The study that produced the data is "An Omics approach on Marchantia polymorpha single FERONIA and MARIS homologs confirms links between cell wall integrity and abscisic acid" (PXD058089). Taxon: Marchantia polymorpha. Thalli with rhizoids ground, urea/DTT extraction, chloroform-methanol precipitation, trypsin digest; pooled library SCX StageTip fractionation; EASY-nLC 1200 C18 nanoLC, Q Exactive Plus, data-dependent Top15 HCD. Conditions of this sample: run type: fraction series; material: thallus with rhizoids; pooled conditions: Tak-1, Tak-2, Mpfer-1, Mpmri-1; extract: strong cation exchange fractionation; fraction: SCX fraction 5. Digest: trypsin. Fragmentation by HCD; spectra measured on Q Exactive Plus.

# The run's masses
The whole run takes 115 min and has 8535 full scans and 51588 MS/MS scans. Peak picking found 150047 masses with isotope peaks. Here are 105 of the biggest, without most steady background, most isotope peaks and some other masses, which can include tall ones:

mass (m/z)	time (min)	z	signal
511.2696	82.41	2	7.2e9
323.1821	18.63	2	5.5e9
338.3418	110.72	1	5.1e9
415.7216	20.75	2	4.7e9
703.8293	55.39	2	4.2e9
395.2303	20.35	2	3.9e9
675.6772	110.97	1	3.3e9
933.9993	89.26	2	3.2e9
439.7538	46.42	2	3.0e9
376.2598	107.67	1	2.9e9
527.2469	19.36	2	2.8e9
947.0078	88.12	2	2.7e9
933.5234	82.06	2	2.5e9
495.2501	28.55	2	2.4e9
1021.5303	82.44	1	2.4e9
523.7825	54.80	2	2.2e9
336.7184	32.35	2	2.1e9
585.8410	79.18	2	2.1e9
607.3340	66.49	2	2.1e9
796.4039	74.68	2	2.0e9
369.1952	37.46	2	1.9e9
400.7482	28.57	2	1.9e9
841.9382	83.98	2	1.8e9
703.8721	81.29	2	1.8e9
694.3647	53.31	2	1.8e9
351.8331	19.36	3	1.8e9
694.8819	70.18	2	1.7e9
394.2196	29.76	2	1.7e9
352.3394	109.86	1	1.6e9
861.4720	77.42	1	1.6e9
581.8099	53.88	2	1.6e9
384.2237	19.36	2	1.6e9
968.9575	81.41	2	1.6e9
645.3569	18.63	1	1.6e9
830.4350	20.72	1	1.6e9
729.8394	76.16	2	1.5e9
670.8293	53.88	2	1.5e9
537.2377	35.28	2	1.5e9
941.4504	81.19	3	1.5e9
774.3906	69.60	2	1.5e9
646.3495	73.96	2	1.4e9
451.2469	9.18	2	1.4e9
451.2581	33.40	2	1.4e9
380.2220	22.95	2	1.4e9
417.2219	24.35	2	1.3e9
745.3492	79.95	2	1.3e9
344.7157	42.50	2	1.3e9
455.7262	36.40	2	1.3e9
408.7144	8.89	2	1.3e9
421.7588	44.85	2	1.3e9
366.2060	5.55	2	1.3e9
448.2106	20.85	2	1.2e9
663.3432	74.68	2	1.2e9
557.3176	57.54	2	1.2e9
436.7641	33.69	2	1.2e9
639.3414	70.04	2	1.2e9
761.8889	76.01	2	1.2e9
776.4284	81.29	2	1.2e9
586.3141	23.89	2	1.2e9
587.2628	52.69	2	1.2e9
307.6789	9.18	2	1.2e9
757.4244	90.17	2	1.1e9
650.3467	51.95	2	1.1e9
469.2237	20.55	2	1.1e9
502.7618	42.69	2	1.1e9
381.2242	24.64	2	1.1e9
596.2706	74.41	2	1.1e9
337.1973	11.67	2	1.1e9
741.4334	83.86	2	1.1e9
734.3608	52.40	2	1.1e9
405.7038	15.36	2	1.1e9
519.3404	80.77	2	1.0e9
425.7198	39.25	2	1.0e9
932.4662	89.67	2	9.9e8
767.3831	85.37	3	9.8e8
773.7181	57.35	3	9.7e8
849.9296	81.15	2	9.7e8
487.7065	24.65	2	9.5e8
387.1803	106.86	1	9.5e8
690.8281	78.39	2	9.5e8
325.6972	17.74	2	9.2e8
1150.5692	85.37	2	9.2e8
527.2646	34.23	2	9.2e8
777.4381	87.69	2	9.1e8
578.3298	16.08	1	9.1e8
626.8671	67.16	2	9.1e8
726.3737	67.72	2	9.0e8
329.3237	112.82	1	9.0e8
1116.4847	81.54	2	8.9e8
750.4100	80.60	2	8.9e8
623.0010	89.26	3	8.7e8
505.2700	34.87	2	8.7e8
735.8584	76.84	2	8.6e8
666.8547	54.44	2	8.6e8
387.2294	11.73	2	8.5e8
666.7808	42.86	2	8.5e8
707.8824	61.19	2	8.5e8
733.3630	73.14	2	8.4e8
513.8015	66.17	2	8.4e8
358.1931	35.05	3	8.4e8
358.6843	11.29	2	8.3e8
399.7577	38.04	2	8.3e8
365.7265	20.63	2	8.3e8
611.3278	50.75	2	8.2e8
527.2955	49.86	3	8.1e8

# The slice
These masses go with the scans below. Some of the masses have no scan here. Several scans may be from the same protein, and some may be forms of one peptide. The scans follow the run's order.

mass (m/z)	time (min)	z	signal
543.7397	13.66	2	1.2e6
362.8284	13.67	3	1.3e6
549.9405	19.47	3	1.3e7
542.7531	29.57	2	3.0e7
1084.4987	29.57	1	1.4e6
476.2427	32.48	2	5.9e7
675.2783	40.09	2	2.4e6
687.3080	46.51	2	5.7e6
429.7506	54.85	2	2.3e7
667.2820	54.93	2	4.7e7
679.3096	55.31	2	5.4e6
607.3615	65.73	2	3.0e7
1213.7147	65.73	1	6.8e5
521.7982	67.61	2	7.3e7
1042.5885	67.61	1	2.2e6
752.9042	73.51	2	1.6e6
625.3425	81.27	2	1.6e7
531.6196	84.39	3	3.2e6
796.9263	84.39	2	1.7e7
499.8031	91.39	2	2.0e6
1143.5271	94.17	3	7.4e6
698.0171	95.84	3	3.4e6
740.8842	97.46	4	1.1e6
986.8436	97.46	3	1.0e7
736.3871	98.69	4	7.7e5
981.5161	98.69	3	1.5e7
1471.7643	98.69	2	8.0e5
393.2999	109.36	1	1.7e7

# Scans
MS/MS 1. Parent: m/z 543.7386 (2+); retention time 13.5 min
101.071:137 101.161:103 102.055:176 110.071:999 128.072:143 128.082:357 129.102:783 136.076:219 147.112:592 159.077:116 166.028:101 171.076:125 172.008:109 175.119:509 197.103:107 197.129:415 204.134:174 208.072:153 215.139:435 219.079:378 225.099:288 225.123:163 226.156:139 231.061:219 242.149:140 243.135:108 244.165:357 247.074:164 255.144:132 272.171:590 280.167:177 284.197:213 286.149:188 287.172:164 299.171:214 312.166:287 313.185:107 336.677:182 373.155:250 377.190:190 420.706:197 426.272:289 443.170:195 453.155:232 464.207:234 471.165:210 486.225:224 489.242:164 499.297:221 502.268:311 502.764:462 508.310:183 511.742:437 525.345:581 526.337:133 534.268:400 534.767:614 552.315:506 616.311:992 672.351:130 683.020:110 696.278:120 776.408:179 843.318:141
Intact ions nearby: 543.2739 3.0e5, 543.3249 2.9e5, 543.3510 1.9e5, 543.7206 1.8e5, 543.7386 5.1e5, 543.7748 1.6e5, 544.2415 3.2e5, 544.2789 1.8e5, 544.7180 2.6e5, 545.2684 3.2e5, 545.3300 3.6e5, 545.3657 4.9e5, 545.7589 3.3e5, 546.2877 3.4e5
Peaks accounted for: 147.112 y1, 244.165 y2, 616.311 y5, 377.190 y6++, 420.706 y7++, 486.225 y8++, 247.074 b2, 471.165 b4, 696.278 b6, 843.318 b7, 129.102 y1-H2O, 226.156 y2-H2O, 552.315 y5-CH4SO, 776.408 y7-CH4SO, 453.155 b4-H2O, 219.079 a2, 443.170 a4, 511.742 prec-CH4SO++, 373.155 int(PQM(+15.99)), 101.071 Q immonium, 110.071 H immonium
Matches:
  DMSHPQM(+15.99)PK	0.99
From: T-complex protein 1 subunit epsilon (AXG93_392s1240, A0A176WSJ9)

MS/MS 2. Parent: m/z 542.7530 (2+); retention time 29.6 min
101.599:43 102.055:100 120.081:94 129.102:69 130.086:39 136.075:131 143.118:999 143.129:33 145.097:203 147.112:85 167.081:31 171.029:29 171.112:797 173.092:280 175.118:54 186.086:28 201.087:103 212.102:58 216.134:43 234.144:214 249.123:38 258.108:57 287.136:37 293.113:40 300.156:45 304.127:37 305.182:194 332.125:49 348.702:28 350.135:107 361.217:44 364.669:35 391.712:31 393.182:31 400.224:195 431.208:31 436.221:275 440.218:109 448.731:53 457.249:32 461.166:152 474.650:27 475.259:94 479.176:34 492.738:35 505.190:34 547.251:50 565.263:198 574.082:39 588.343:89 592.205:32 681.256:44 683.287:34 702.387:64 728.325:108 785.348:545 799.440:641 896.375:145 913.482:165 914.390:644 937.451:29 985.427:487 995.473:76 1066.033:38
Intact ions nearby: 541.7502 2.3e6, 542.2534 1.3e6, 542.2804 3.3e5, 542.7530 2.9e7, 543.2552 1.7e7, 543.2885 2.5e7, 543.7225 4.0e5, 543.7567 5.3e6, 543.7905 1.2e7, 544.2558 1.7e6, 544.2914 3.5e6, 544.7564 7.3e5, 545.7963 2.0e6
Peaks accounted for: 147.112 y1, 234.144 y2, 305.182 y3, 436.221 y4, 565.263 y5, 728.325 y6, 364.669 y6++, 785.348 y7, 393.182 y7++, 914.390 y8, 985.427 y9, 171.112 b2, 300.156 b3, 129.102 y1-H2O, 130.086 y1-NH3, 216.134 y2-H2O, 547.251 y5-H2O, 896.375 y8-H2O, 143.118 a2, 201.087 int(AE), 258.108 int(AEG), 293.113 int(YE), 332.125 int(EMA), 350.135 int(EGY), 479.176 int(EGYE), 102.055 E immonium, 136.075 Y immonium
Matches:
  VAEGYEMASK	0.99
From: T-complex protein 1 subunit epsilon (AXG93_392s1240, A0A176WSJ9)
Further peaks fit a co-eluting peptide: TANPNINSVR/2 at m/z 543.29, with 173.092 b2, 175.118 y1, 287.136 b3, 361.217 y3, 475.259 y4, 588.343 y5, 702.387 y6, 799.440 y7, 913.482 y8

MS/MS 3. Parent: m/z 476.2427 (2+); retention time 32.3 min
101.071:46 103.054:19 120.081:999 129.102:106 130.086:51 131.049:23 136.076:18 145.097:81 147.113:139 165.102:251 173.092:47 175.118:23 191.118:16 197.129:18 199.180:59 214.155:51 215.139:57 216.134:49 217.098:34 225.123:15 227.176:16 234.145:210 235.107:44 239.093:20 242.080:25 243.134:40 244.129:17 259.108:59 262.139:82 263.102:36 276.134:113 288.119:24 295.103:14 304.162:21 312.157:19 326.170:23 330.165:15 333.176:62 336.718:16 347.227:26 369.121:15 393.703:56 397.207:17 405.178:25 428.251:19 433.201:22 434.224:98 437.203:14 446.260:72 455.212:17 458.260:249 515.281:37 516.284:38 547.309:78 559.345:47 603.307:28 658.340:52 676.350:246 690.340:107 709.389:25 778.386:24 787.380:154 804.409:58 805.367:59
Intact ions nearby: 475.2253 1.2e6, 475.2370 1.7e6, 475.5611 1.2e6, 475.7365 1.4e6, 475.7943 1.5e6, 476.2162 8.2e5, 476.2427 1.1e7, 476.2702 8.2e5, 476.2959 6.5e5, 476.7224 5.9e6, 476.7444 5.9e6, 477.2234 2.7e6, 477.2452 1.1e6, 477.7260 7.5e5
Peaks accounted for: 147.113 y1, 262.139 y2, 333.176 y3, 434.224 y4, 547.309 y5, 676.350 y6, 804.409 y7, 276.134 b2, 405.178 b3, 690.340 b6, 805.367 b7, 129.102 y1-H2O, 130.086 y1-NH3, 244.129 y2-H2O, 658.340 y6-H2O, 330.165 y6-NH3++, 787.380 y7-NH3, 393.703 y7-H2O++, 259.108 b2-NH3, 145.097 int(TA-CO), 173.092 int(TA), 197.129 int(LT-H2O), 215.139 int(LT), 225.123 int(EL-H2O), 243.134 int(EL), 288.119 int(TAD), 101.071 Q immonium, 120.081 F immonium
Matches:
  FQELTADK	0.99
From: T-complex protein 1 subunit epsilon (AXG93_392s1240, A0A176WSJ9)

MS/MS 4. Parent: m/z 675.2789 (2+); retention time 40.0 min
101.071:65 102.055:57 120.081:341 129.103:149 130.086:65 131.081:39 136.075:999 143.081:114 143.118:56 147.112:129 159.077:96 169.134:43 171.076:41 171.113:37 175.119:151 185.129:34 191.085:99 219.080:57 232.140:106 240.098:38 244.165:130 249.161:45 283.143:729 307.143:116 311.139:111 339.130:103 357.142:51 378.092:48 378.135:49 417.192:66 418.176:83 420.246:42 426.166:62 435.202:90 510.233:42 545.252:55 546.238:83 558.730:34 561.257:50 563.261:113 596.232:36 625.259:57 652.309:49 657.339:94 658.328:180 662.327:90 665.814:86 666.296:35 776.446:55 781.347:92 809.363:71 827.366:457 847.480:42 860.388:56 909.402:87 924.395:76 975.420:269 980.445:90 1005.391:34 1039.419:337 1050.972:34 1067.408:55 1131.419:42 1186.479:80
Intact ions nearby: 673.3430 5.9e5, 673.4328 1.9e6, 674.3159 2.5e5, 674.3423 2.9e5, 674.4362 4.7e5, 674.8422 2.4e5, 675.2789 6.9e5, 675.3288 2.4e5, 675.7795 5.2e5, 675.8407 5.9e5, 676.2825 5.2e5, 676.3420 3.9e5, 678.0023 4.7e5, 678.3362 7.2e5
Peaks accounted for: 147.112 y1, 307.143 y2, 435.202 y3, 563.261 y4, 662.327 y5, 809.363 y6, 924.395 y7, 1039.419 y8, 1186.479 y9, 311.139 b2, 426.166 b3, 129.103 y1-H2O, 130.086 y1-NH3, 417.192 y3-H2O, 418.176 y3-NH3, 545.252 y4-H2O, 546.238 y4-NH3, 860.388 y7-CH4SO, 975.420 y8-CH4SO, 283.143 a2, 101.071 Q immonium, 120.081 F immonium, 136.075 Y immonium
Matches:
  YFDDM(+15.99)VQQC(+57.02)K	0.99
From: T-complex protein 1 subunit epsilon (AXG93_392s1240, A0A176WSJ9)

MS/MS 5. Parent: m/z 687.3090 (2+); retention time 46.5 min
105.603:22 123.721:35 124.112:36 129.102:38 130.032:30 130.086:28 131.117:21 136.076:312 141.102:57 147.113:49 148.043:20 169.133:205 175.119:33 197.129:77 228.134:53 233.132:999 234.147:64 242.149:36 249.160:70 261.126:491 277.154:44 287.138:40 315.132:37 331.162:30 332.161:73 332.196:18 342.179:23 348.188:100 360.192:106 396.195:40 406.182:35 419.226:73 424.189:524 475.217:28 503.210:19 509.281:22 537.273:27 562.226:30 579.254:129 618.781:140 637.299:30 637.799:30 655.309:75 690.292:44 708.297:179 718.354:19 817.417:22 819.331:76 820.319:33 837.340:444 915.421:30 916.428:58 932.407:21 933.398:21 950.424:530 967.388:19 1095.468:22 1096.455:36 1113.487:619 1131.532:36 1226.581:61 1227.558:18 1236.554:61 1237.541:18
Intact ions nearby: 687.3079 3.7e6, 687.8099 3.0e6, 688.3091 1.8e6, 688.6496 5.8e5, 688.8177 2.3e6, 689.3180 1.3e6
Peaks accounted for: 147.113 y1, 234.147 y2, 348.188 y3, 419.226 y4, 579.254 y5, 708.297 y6, 837.340 y7, 950.424 y8, 1113.487 y9, 1226.581 y10, 261.126 b2, 424.189 b3, 537.273 b4, 129.102 y1-H2O, 130.086 y1-NH3, 331.162 y3-NH3, 562.226 y5-NH3, 690.292 y6-H2O, 819.331 y7-H2O, 820.319 y7-NH3, 932.407 y8-H2O, 933.398 y8-NH3, 1095.468 y9-H2O, 1096.455 y9-NH3, 197.129 b2-CH4SO, 360.192 b3-CH4SO, 406.182 b3-H2O, 233.132 a2, 396.195 a3, 509.281 a4, 655.309 prec-CH4SO++, 249.160 int(LY-CO), 277.154 int(LY), 136.076 Y immonium
Matches:
  M(+15.99)LYIEEC(+57.02)ANSK	0.99
From: T-complex protein 1 subunit epsilon (AXG93_392s1240, A0A176WSJ9)

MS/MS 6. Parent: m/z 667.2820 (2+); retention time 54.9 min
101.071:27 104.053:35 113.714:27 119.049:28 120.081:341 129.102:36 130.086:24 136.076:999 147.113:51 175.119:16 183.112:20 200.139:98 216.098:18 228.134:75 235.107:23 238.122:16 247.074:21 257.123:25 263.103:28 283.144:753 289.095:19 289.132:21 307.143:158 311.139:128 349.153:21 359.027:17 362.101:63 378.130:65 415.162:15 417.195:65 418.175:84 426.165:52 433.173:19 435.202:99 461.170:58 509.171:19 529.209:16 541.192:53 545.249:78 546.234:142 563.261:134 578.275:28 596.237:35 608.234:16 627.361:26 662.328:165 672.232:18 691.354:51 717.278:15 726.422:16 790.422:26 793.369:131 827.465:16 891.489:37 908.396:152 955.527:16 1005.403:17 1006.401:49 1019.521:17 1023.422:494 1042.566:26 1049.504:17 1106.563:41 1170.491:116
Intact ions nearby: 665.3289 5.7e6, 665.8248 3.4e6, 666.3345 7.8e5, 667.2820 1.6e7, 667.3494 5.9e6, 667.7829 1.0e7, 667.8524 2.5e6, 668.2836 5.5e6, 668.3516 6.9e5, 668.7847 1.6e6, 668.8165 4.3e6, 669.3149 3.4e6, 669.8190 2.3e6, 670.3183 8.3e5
Relative to scan 4, this peptide measures about 15.99 Da lighter. Recurring here: scan 4's b2, b3, y1, y2, y3, y4 and y5. Moved by the same mass: scan 4's y6 to 793.369, y7 to 908.396, y8 to 1023.422, y9 to 1170.491.
Peaks accounted for: 147.113 y1, 307.143 y2, 435.202 y3, 563.261 y4, 662.328 y5, 793.369 y6, 908.396 y7, 1023.422 y8, 1170.491 y9, 311.139 b2, 426.165 b3, 541.192 b4, 672.232 b5, 129.102 y1-H2O, 130.086 y1-NH3, 289.132 y2-H2O, 418.175 y3-NH3, 545.249 y4-H2O, 546.234 y4-NH3, 1005.403 y8-H2O, 1006.401 y8-NH3, 283.144 a2, 200.139 int(VQ-CO), 228.134 int(VQ), 235.107 int(FD-CO), 247.074 int(DM), 257.123 int(QQ), 263.103 int(FD), 289.095 int(QC(+57.02)), 362.101 int(DDM), 378.130 int(FDD), 461.170 int(DDMV), 509.171 int(FDDM), 101.071 Q immonium, 104.053 M immonium, 120.081 F immonium, 136.076 Y immonium
Matches:
  YFDDMVQQC(+57.02)K	0.99
From: T-complex protein 1 subunit epsilon (AXG93_392s1240, A0A176WSJ9)

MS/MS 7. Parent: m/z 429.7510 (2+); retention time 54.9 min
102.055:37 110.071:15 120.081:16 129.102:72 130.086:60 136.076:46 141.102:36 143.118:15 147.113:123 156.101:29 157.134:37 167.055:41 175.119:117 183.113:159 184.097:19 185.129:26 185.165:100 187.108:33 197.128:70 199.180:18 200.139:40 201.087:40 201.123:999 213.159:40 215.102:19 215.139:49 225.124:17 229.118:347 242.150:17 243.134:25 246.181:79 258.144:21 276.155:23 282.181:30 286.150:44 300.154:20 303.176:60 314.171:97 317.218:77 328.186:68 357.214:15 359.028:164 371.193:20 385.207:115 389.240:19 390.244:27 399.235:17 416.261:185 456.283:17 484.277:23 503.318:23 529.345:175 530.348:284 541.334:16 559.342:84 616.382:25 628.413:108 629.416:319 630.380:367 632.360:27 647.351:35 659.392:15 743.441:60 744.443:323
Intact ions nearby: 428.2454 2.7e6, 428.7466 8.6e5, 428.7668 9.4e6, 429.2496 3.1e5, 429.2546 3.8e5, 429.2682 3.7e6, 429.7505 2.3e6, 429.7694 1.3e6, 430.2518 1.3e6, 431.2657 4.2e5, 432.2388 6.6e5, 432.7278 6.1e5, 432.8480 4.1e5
Peaks accounted for: 147.113 y1, 246.181 y2, 317.218 y3, 559.342 y5, 630.380 y6, 229.118 b2, 300.154 b3, 129.102 y1-H2O, 130.086 y1-NH3, 541.334 y5-H2O, 201.123 a2, 314.171 int(LAE), 385.207 int(AEIA), 102.055 E immonium
Matches:
  DLAEIAVK	0.75
From: T-complex protein 1 subunit epsilon (AXG93_392s1240, A0A176WSJ9), if the peptide is right
Further peaks fit a co-eluting peptide: LDVLIQR/2 at m/z 428.77, with 175.119 y1, 303.176 y2, 328.186 b3, 416.261 y3, 529.345 y4, 628.413 y5, 743.441 y6

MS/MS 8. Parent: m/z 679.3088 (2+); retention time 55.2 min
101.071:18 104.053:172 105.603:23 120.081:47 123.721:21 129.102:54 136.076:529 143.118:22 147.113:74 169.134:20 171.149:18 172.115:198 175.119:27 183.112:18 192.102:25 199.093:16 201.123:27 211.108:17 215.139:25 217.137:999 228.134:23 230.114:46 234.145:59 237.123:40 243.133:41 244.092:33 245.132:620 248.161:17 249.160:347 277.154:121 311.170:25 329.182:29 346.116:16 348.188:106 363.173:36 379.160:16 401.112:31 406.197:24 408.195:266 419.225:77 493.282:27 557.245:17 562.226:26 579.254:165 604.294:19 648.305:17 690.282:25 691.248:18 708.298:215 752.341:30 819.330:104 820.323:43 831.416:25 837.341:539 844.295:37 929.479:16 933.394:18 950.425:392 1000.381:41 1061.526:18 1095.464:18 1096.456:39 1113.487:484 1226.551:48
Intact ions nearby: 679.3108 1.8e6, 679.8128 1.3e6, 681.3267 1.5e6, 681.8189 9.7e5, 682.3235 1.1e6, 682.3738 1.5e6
Compared with scan 5, the neutral mass is about 16.00 Da lighter. The peaks in common include scan 5's y2, y3, y4, y5, y6, y7, y8 and y9. Moved by the same mass: that scan's b2 to 245.132, b3 to 408.195.
Peaks accounted for: 147.113 y1, 234.145 y2, 348.188 y3, 419.225 y4, 579.254 y5, 708.298 y6, 837.341 y7, 950.425 y8, 1113.487 y9, 557.245 y9++, 245.132 b2, 408.195 b3, 129.102 y1-H2O, 562.226 y5-NH3, 690.282 y6-H2O, 819.330 y7-H2O, 933.394 y8-NH3, 1096.456 y9-NH3, 217.137 a2, 215.139 int(IE-CO), 243.133 int(IE), 249.160 int(LY-CO), 277.154 int(LY), 346.116 int(C(+57.02)AN), 406.197 int(YIE), 104.053 M immonium, 136.076 Y immonium
Matches:
  MLYIEEC(+57.02)ANSK	0.99
From: T-complex protein 1 subunit epsilon (AXG93_392s1240, A0A176WSJ9)

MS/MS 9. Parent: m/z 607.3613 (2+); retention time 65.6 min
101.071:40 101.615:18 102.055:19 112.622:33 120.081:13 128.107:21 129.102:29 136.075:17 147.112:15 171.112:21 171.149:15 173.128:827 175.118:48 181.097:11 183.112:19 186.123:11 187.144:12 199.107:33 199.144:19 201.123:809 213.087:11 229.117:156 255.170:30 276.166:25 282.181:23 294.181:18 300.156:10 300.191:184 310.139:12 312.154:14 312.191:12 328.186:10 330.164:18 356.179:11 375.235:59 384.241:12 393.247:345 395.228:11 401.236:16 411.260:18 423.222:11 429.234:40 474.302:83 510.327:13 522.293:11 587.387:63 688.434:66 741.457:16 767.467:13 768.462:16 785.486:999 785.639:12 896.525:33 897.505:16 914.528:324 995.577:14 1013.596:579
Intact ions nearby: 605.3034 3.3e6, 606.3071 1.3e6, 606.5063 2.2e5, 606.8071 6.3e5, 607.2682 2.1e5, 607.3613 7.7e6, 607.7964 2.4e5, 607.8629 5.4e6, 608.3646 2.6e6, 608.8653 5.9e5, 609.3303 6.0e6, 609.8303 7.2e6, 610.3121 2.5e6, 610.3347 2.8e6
Peaks accounted for: 175.118 y1, 276.166 y2, 375.235 y3, 474.302 y4, 587.387 y5, 688.434 y6, 785.486 y7, 393.247 y7++, 914.528 y8, 1013.596 y9, 201.123 b2, 300.191 b3, 429.234 b4, 768.462 y7-NH3, 384.241 y7-H2O++, 896.525 y8-H2O, 897.505 y8-NH3, 995.577 y9-H2O, 183.112 b2-H2O, 282.181 b3-H2O, 173.128 a2, 401.236 a4, 171.112 int(PT-CO), 171.149 int(VV-CO), 181.097 int(PT-H2O), 199.107 int(PT), 199.144 int(VV), 229.117 int(VE), 294.181 int(PTL-H2O), 312.191 int(PTL), 328.186 int(VVE), 411.260 int(PTLV), 510.327 int(PTLVV), 102.055 E immonium
Matches:
  TVVEPTLVVTR	0.99
From: Glycosyltransferase 61 catalytic domain-containing protein (AXG93_1154s1270, A0A176WSZ8)

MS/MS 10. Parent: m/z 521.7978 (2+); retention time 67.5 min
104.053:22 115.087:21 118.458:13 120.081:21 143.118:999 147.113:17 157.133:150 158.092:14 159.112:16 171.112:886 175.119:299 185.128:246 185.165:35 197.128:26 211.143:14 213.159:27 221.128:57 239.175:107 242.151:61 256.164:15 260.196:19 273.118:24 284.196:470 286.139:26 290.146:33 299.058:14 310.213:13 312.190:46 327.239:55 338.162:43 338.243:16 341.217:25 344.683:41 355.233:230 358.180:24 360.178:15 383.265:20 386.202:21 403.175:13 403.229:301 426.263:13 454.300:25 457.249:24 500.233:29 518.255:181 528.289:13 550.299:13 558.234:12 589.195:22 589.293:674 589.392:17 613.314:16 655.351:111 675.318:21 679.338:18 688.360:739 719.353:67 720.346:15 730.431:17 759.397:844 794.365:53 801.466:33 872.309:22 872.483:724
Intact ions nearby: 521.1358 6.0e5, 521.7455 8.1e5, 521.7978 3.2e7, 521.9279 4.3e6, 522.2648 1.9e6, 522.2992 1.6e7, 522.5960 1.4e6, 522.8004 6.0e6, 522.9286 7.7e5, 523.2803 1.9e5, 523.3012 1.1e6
Peaks accounted for: 175.119 y1, 290.146 y2, 403.229 y3, 518.255 y4, 589.293 y5, 688.360 y6, 344.683 y6++, 759.397 y7, 872.483 y8, 171.112 b2, 284.196 b3, 355.233 b4, 454.300 b5, 158.092 y1-NH3, 273.118 y2-NH3, 386.202 y3-NH3, 143.118 a2, 327.239 a4, 157.133 int(LA-CO), 185.128 int(LA), 185.165 int(VL-CO), 213.159 int(VL), 242.151 int(AVA), 286.139 int(VAD), 383.265 int(VLAV)
Matches:
  AVLAVADLDR	0.99
From: T-complex protein 1 subunit epsilon (AXG93_392s1240, A0A176WSJ9)

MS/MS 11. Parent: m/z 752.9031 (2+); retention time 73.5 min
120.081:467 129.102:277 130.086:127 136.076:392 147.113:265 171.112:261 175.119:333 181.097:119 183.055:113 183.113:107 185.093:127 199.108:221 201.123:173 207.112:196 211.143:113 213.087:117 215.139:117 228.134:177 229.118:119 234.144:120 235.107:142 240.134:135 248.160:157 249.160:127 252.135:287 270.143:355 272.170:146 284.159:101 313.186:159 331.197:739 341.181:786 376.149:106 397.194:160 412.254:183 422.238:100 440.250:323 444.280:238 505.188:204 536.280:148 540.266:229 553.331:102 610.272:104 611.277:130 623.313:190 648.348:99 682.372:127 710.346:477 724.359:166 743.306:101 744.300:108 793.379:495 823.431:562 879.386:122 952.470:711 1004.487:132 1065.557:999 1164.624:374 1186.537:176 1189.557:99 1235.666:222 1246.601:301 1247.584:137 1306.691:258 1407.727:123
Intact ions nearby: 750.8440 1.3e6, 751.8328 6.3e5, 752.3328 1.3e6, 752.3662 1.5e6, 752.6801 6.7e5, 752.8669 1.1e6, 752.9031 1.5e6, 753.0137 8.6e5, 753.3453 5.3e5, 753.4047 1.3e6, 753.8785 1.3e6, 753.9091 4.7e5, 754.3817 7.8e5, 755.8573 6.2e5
Peaks accounted for: 175.119 y1, 536.280 y4, 623.313 y5, 710.346 y6, 823.431 y7, 952.470 y8, 1065.557 y9, 1164.624 y10, 1235.666 y11, 1306.691 y12, 1407.727 y13, 199.108 b2, 270.143 b3, 341.181 b4, 440.250 b5, 553.331 b6, 682.372 b7, 181.097 b2-H2O, 252.135 b3-H2O, 422.238 b5-H2O, 171.112 a2, 313.186 a4, 412.254 a5, 183.113 int(IS-H2O), 185.093 int(SP), 201.123 int(IS), 136.076 Y immonium
Matches:
  PTAAVLEISSPTYR	0.99
From: Glycosyltransferase 61 catalytic domain-containing protein (AXG93_1154s1270, A0A176WSZ8)

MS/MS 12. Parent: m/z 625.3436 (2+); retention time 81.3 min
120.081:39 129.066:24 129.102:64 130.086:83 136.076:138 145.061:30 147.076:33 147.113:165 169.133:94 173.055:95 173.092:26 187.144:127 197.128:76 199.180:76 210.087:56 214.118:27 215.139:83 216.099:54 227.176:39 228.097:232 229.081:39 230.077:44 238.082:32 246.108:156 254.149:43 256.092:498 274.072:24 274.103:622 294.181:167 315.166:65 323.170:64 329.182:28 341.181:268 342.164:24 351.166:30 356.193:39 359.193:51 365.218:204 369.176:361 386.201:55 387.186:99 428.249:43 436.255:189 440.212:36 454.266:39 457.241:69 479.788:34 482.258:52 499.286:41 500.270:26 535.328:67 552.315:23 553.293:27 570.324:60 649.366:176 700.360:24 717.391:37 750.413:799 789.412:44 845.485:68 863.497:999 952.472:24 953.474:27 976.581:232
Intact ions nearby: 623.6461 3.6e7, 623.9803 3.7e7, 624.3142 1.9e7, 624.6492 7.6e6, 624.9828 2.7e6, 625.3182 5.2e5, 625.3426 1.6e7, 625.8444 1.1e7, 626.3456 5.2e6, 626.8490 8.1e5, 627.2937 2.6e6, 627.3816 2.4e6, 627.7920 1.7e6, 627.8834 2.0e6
Peaks accounted for: 147.113 y1, 294.181 y2, 365.218 y3, 436.255 y4, 535.328 y5, 649.366 y6, 750.413 y7, 863.497 y8, 976.581 y9, 173.055 b2, 274.103 b3, 387.186 b4, 500.270 b5, 129.102 y1-H2O, 130.086 y1-NH3, 845.485 y8-H2O, 479.788 y9-H2O++, 256.092 b3-H2O, 369.176 b4-H2O, 482.258 b5-H2O, 145.061 a2, 246.108 a3, 359.193 a4, 187.144 int(TI-CO), 197.128 int(TI-H2O), 199.180 int(IL-CO), 214.118 int(NV), 215.139 int(TI), 216.099 int(TN), 227.176 int(IL), 315.166 int(TNV), 329.182 int(LTN), 356.193 int(NVAA), 386.201 int(TNVA), 428.249 int(LTNV), 120.081 F immonium
Matches:
  DGTILTNVAAFK	0.99
From: Thiol-disulfide oxidoreductase DCC (Mp_5g15440, A0AAF6BIN5)

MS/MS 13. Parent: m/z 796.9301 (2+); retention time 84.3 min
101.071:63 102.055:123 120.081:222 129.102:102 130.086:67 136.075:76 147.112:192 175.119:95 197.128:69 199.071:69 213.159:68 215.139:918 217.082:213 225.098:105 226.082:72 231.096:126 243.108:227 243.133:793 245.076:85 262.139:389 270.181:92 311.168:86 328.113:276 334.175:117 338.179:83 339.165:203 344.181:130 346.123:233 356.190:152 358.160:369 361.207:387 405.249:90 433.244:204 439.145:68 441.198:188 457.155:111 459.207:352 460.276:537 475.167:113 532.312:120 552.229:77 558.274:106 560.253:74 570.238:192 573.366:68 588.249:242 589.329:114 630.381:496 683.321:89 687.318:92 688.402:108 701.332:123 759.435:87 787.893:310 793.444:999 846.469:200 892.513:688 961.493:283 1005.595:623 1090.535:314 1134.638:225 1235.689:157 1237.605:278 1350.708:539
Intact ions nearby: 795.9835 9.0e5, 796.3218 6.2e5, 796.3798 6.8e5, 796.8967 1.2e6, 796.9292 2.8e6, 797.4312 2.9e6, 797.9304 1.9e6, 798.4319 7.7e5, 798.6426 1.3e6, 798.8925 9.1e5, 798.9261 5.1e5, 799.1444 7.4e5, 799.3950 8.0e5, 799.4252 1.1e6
Peaks accounted for: 147.112 y1, 262.139 y2, 361.207 y3, 460.276 y4, 630.381 y6, 793.444 y7, 892.513 y8, 1005.595 y9, 1134.638 y10, 1235.689 y11, 1350.708 y12, 243.133 b2, 358.160 b3, 459.207 b4, 588.249 b5, 701.332 b6, 129.102 y1-H2O, 130.086 y1-NH3, 344.181 y3-NH3, 441.198 b4-H2O, 570.238 b5-H2O, 683.321 b6-H2O, 215.139 a2, 560.253 a5, 199.071 int(DT-H2O), 213.159 int(LV), 217.082 int(DT), 231.096 int(TE), 245.076 int(ED), 270.181 int(GIV), 328.113 int(EDT-H2O), 334.175 int(YGI), 346.123 int(EDT), 433.244 int(LVYG), 475.167 int(EDTE), 102.055 E immonium, 136.075 Y immonium
Matches:
  LEDTELVYGIVVDK	0.90
From: T-complex protein 1 subunit epsilon (AXG93_392s1240, A0A176WSJ9)

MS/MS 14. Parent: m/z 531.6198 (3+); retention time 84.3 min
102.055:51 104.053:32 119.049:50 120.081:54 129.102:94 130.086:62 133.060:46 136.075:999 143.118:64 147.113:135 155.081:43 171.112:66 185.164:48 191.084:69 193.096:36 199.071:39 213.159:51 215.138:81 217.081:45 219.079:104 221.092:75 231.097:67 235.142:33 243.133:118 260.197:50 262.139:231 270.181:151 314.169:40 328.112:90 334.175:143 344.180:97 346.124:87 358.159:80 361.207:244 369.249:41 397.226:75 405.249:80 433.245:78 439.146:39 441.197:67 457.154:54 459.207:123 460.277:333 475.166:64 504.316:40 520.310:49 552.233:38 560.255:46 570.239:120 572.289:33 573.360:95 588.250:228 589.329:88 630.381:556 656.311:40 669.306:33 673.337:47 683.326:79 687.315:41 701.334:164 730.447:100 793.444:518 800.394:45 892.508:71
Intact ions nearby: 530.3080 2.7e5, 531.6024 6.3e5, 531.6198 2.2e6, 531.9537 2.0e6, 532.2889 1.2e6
Same neutral mass as scan 13, in a different charge state and at about the same time. The peaks in common include that scan's b6, y1, y2, y3, y4, y6, y7 and y8.
Peaks accounted for: 147.113 y1, 262.139 y2, 361.207 y3, 460.277 y4, 573.360 y5, 630.381 y6, 793.444 y7, 397.226 y7++, 892.508 y8, 243.133 b2, 358.159 b3, 459.207 b4, 588.250 b5, 701.334 b6, 129.102 y1-H2O, 130.086 y1-NH3, 344.180 y3-NH3, 441.197 b4-H2O, 570.239 b5-H2O, 683.326 b6-H2O, 215.138 a2, 560.255 a5, 673.337 a6, 143.118 int(GI-CO), 171.112 int(GI), 185.164 int(LV-CO), 193.096 int(YG-CO), 199.071 int(DT-H2O), 213.159 int(LV), 217.081 int(DT), 221.092 int(YG), 231.097 int(TE), 270.181 int(GIV), 314.169 int(VVD), 328.112 int(EDT-H2O), 334.175 int(YGI), 346.124 int(EDT), 369.249 int(GIVV), 433.245 int(LVYG), 475.166 int(EDTE), 102.055 E immonium, 136.075 Y immonium
Matches:
  LEDTELVYGIVVDK	0.99
From: T-complex protein 1 subunit epsilon (AXG93_392s1240, A0A176WSJ9)

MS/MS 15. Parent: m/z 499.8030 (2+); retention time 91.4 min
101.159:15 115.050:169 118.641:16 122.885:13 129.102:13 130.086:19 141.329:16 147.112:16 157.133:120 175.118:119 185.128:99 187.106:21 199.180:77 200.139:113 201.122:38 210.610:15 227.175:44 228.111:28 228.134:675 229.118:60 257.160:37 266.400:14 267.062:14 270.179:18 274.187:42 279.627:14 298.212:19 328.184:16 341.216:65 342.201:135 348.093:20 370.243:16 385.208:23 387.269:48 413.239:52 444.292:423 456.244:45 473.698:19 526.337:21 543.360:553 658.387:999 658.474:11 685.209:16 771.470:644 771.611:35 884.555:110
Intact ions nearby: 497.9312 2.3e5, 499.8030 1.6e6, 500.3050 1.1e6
Peaks accounted for: no assignments
Matches: none found

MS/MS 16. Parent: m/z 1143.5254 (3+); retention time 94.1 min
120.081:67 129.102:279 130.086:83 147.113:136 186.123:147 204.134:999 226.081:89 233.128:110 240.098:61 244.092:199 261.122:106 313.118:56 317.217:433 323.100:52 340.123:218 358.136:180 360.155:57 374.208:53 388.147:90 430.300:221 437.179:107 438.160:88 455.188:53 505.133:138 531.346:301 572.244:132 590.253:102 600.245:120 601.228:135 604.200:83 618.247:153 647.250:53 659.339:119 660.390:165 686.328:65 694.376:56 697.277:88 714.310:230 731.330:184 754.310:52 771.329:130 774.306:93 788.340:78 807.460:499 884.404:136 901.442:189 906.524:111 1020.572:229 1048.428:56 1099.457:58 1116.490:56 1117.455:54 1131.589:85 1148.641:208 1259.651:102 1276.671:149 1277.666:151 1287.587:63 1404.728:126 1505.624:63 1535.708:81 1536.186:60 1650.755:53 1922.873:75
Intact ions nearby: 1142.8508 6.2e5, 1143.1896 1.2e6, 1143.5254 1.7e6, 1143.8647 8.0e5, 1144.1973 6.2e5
Peaks accounted for: 147.113 y1, 204.134 y2, 317.217 y3, 430.300 y4, 531.346 y5, 660.390 y6, 807.460 y7, 906.524 y8, 1020.572 y9, 1148.641 y10, 1276.671 y11, 1404.728 y12, 244.092 b2, 358.136 b3, 455.188 b4, 618.247 b5, 731.330 b6, 901.442 b8, 129.102 y1-H2O, 130.086 y1-NH3, 186.123 y2-H2O, 1131.589 y10-NH3, 1259.651 y11-NH3, 694.376 y12-NH3++, 226.081 b2-H2O, 340.123 b3-H2O, 437.179 b4-H2O, 438.160 b4-NH3, 600.245 b5-H2O, 601.228 b5-NH3, 714.310 b6-NH3, 771.329 b7-NH3, 884.404 b8-NH3, 590.253 a5, 233.128 int(PY-CO), 261.122 int(PY), 374.208 int(PYL), 388.147 int(GTND), 505.133 int(DC(+57.02)ND), 659.339 int(PYLGID), 120.081 F immonium, 1277.666 y11 isotope
Matches:
  ENNPYLGIDC(+57.02)NDVGTNDMQQQNVFETLIGK at M+2	0.60
  ENNPYLGIDC(+57.02)N(+0.98)DVGTNDMQQQNVFETLIGK at M+1	0.30
  ENNPYLGIDC(+57.02)NDVGTN(+0.98)DMQQQNVFETLIGK at M+1	0.10
From: T-complex protein 1 subunit epsilon (AXG93_392s1240, A0A176WSJ9)

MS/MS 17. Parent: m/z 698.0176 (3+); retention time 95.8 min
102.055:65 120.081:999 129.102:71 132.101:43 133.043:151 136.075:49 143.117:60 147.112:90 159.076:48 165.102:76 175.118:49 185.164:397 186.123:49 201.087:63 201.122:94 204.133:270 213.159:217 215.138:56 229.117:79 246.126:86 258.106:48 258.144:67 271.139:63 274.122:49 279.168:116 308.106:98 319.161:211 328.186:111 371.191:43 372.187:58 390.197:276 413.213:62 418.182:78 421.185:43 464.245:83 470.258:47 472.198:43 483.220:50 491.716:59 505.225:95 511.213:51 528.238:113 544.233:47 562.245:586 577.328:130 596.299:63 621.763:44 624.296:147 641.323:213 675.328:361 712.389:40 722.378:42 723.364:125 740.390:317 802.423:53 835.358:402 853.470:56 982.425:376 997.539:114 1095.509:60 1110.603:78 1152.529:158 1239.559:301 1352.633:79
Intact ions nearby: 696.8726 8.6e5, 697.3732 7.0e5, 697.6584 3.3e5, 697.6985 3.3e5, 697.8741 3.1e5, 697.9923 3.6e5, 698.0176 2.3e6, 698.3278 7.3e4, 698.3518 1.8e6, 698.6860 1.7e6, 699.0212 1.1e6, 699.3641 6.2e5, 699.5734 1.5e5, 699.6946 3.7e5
Peaks accounted for: no assignments
Matches: unknown

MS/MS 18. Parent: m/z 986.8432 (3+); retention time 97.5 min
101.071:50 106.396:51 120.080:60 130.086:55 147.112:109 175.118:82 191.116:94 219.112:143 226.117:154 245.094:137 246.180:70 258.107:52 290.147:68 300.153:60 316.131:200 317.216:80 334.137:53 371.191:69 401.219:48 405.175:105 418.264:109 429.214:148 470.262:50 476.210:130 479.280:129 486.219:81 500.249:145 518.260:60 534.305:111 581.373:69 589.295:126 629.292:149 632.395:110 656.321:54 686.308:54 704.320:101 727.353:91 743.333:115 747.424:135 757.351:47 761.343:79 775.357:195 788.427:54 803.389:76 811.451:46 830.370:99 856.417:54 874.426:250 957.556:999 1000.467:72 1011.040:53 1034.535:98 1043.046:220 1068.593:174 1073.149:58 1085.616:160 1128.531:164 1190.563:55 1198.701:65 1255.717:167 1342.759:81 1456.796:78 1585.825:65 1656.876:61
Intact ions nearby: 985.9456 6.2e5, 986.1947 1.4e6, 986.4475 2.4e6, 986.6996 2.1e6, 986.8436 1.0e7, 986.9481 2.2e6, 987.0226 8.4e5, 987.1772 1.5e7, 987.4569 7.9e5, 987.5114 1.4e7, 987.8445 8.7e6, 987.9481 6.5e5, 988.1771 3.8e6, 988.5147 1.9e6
Peaks accounted for: 147.112 y1, 246.180 y2, 317.216 y3, 418.264 y4, 632.395 y6, 747.424 y7, 957.556 y9, 479.280 y9++, 1085.616 y10, 1198.701 y11, 1255.717 y12, 1342.759 y13, 1456.796 y14, 1585.825 y15, 1656.876 y16, 1043.046 y20++, 219.112 b2, 290.147 b3, 405.175 b4, 476.210 b5, 589.295 b6, 704.320 b7, 775.357 b8, 874.426 b9, 130.086 y1-NH3, 1068.593 y10-NH3, 534.305 y10-H2O++, 1011.040 y20-CH4SO++, 1034.535 y20-NH3++, 686.308 b7-H2O, 757.351 b8-H2O, 856.417 b9-H2O, 191.116 a2, 226.117 int(QP), 245.094 int(PM(+15.99)), 258.107 int(ADA), 300.153 int(DAL), 316.131 int(PM(+15.99)A), 334.137 int(FAD), 371.191 int(ADAL), 429.214 int(PM(+15.99)AL), 500.249 int(PM(+15.99)ALA), 629.292 int(PM(+15.99)ALAE), 101.071 Q immonium, 120.080 F immonium
Matches:
  AFADALDAVPM(+15.99)ALAENSGLQPIDTLTAVK	0.99
From: T-complex protein 1 subunit epsilon (AXG93_392s1240, A0A176WSJ9)

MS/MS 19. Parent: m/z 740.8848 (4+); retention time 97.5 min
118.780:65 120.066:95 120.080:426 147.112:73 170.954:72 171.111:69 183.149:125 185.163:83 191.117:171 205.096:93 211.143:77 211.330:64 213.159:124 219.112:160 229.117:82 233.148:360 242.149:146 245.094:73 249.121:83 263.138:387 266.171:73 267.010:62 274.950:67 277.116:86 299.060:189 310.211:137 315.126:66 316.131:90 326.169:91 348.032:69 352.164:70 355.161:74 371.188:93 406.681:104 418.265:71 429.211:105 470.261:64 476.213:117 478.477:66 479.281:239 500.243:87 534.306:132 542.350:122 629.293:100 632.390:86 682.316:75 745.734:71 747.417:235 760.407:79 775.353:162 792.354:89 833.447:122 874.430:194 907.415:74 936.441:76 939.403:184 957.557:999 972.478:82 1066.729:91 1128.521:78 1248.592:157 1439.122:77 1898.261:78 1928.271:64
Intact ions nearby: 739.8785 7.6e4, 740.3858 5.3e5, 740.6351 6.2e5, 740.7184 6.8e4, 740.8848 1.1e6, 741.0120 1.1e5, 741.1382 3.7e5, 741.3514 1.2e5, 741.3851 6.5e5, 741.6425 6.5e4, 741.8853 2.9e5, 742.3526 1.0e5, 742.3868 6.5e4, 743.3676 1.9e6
Peaks accounted for: 147.112 y1, 418.265 y4, 632.390 y6, 747.417 y7, 957.557 y9, 479.281 y9++, 219.112 b2, 476.213 b5, 775.353 b8, 874.430 b9, 534.306 y10-H2O++, 191.117 a2, 316.131 int(PM(+15.99)A), 326.169 int(PID), 371.188 int(ADAL), 629.293 int(PM(+15.99)ALAE), 120.080 F immonium
Matches:
  AFADALDAVPM(+15.99)ALAENSGLQPIDTLTAVK at M+2	0.85
From: T-complex protein 1 subunit epsilon (AXG93_392s1240, A0A176WSJ9)

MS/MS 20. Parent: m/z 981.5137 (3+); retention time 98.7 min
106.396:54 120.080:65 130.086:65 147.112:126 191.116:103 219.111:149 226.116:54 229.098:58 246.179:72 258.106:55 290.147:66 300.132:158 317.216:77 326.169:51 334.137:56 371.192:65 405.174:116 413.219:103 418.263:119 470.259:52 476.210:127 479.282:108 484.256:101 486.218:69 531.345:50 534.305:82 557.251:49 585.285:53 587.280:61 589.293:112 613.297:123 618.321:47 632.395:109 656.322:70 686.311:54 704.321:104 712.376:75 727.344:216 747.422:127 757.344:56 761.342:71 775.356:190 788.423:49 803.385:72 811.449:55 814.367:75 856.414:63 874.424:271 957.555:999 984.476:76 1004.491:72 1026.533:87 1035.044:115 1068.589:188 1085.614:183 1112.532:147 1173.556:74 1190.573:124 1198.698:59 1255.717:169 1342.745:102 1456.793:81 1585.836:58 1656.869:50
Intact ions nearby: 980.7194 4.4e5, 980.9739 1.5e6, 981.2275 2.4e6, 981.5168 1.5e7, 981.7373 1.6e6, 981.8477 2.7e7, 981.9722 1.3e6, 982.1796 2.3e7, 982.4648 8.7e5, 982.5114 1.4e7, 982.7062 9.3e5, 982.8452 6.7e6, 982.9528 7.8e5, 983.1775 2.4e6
Compared with scan 18, this peptide measures about 15.99 Da lighter. Recurring here: that scan's y9++, y10, y11, y12, y13, y14, y15 and y16. Shifted by that mass, divided by the ion's charge: that scan's y20++ to 1035.044.
Peaks accounted for: 147.112 y1, 246.179 y2, 317.216 y3, 418.263 y4, 531.345 y5, 632.395 y6, 747.422 y7, 957.555 y9, 479.282 y9++, 1085.614 y10, 1198.698 y11, 1255.717 y12, 1342.745 y13, 1456.793 y14, 1585.836 y15, 1656.869 y16, 1035.044 y20++, 219.111 b2, 290.147 b3, 405.174 b4, 476.210 b5, 589.293 b6, 704.321 b7, 775.356 b8, 874.424 b9, 1173.556 b12, 130.086 y1-NH3, 1068.589 y10-NH3, 534.305 y10-H2O++, 1026.533 y20-NH3++, 686.311 b7-H2O, 757.344 b8-H2O, 856.414 b9-H2O, 191.116 a2, 226.116 int(QP), 229.098 int(PM), 258.106 int(ADA), 326.169 int(PID), 334.137 int(FAD), 371.192 int(ADAL), 413.219 int(PMAL), 484.256 int(PMALA), 613.297 int(PMALAE), 120.080 F immonium
Matches:
  AFADALDAVPMALAENSGLQPIDTLTAVK	0.99
From: T-complex protein 1 subunit epsilon (AXG93_392s1240, A0A176WSJ9)

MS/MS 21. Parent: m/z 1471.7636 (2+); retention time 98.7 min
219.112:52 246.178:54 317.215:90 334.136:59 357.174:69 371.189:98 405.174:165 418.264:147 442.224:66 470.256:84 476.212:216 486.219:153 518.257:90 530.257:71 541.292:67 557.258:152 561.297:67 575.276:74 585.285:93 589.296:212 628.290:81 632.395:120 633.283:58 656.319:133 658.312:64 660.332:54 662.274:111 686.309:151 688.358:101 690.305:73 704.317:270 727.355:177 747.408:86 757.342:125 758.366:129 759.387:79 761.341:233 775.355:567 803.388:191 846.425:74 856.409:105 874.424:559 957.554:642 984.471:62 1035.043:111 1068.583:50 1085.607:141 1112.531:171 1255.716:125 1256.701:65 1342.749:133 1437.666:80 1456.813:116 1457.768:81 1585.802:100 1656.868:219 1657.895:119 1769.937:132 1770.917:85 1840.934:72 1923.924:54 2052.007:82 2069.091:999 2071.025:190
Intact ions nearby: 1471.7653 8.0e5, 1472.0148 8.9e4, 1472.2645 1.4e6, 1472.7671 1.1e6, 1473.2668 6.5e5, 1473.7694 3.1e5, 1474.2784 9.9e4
The same neutral mass as scan 20, in a different charge state and at about the same time. Recurring here: scan 20's y6, y7, y9, y10, y12, y13, y16 and y20++.
Peaks accounted for: 246.178 y2, 317.215 y3, 418.264 y4, 632.395 y6, 747.408 y7, 957.554 y9, 1085.607 y10, 1255.716 y12, 1342.749 y13, 1656.868 y16, 1769.937 y17, 2069.091 y20, 1035.043 y20++, 219.112 b2, 405.174 b4, 476.212 b5, 589.296 b6, 704.317 b7, 775.355 b8, 874.424 b9, 1068.583 y10-NH3, 686.309 b7-H2O, 757.342 b8-H2O, 856.409 b9-H2O, 561.297 a6, 846.425 a9, 334.136 int(FAD), 371.189 int(ADAL)
Matches:
  AFADALDAVPMALAENSGLQPIDTLTAVK	0.99
From: T-complex protein 1 subunit epsilon (AXG93_392s1240, A0A176WSJ9)

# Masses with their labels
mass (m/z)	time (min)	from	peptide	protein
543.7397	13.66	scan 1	DMSHPQM(+15.99)PK	T-complex protein 1 subunit epsilon (A0A176WSJ9)
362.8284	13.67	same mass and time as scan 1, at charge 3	DMSHPQM(+15.99)PK	T-complex protein 1 subunit epsilon (A0A176WSJ9)
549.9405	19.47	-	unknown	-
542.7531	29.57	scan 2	VAEGYEMASK	T-complex protein 1 subunit epsilon (A0A176WSJ9)
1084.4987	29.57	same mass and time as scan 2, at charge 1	VAEGYEMASK	T-complex protein 1 subunit epsilon (A0A176WSJ9)
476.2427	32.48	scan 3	FQELTADK	T-complex protein 1 subunit epsilon (A0A176WSJ9)
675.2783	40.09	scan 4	YFDDM(+15.99)VQQC(+57.02)K	T-complex protein 1 subunit epsilon (A0A176WSJ9)
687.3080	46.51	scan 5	M(+15.99)LYIEEC(+57.02)ANSK	T-complex protein 1 subunit epsilon (A0A176WSJ9)
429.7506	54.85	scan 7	DLAEIAVK (uncertain)	T-complex protein 1 subunit epsilon (A0A176WSJ9), if the peptide is right
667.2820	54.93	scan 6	YFDDMVQQC(+57.02)K	T-complex protein 1 subunit epsilon (A0A176WSJ9)
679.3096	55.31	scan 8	MLYIEEC(+57.02)ANSK	T-complex protein 1 subunit epsilon (A0A176WSJ9)
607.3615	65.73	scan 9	TVVEPTLVVTR	Glycosyltransferase 61 catalytic domain-containing protein (A0A176WSZ8)
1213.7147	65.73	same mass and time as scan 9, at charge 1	TVVEPTLVVTR	Glycosyltransferase 61 catalytic domain-containing protein (A0A176WSZ8)
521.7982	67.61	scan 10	AVLAVADLDR	T-complex protein 1 subunit epsilon (A0A176WSJ9)
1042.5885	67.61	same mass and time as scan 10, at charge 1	AVLAVADLDR	T-complex protein 1 subunit epsilon (A0A176WSJ9)
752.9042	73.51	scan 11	PTAAVLEISSPTYR	Glycosyltransferase 61 catalytic domain-containing protein (A0A176WSZ8)
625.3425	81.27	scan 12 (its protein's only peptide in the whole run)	DGTILTNVAAFK	Thiol-disulfide oxidoreductase DCC (A0AAF6BIN5) (rests on one peptide)
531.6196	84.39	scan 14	LEDTELVYGIVVDK	T-complex protein 1 subunit epsilon (A0A176WSJ9)
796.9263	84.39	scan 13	LEDTELVYGIVVDK	T-complex protein 1 subunit epsilon (A0A176WSJ9)
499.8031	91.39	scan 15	unknown	-
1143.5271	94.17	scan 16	ENNPYLGIDC(+57.02)NDVGTNDMQQQNVFETLIGK at M+2 (uncertain)	T-complex protein 1 subunit epsilon (A0A176WSJ9)
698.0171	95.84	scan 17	unknown	-
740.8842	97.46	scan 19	AFADALDAVPM(+15.99)ALAENSGLQPIDTLTAVK at M+2	T-complex protein 1 subunit epsilon (A0A176WSJ9)
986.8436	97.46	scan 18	AFADALDAVPM(+15.99)ALAENSGLQPIDTLTAVK	T-complex protein 1 subunit epsilon (A0A176WSJ9)
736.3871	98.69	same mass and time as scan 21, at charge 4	AFADALDAVPMALAENSGLQPIDTLTAVK	T-complex protein 1 subunit epsilon (A0A176WSJ9)
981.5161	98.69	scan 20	AFADALDAVPMALAENSGLQPIDTLTAVK	T-complex protein 1 subunit epsilon (A0A176WSJ9)
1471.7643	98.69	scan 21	AFADALDAVPMALAENSGLQPIDTLTAVK	T-complex protein 1 subunit epsilon (A0A176WSJ9)
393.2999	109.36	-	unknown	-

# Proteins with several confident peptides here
- Scans 1, 2, 3, 4, 5, 6, 8, 10, 13, 14, 16, 18, 19, 20 and 21: 9 peptides of T-complex protein 1 subunit epsilon (AXG93_392s1240, A0A176WSJ9). These scans cover residues 129-138, 188-197, 215-237, 280-289, 341-348, 367-377, 446-474 and 480-509 of its 535 residues. Scan 7 may belong here too.
- Scans 9 and 11: 2 peptides of Glycosyltransferase 61 catalytic domain-containing protein (AXG93_1154s1270, A0A176WSZ8). These scans cover residues 219-229 and 466-479 of its 527 residues.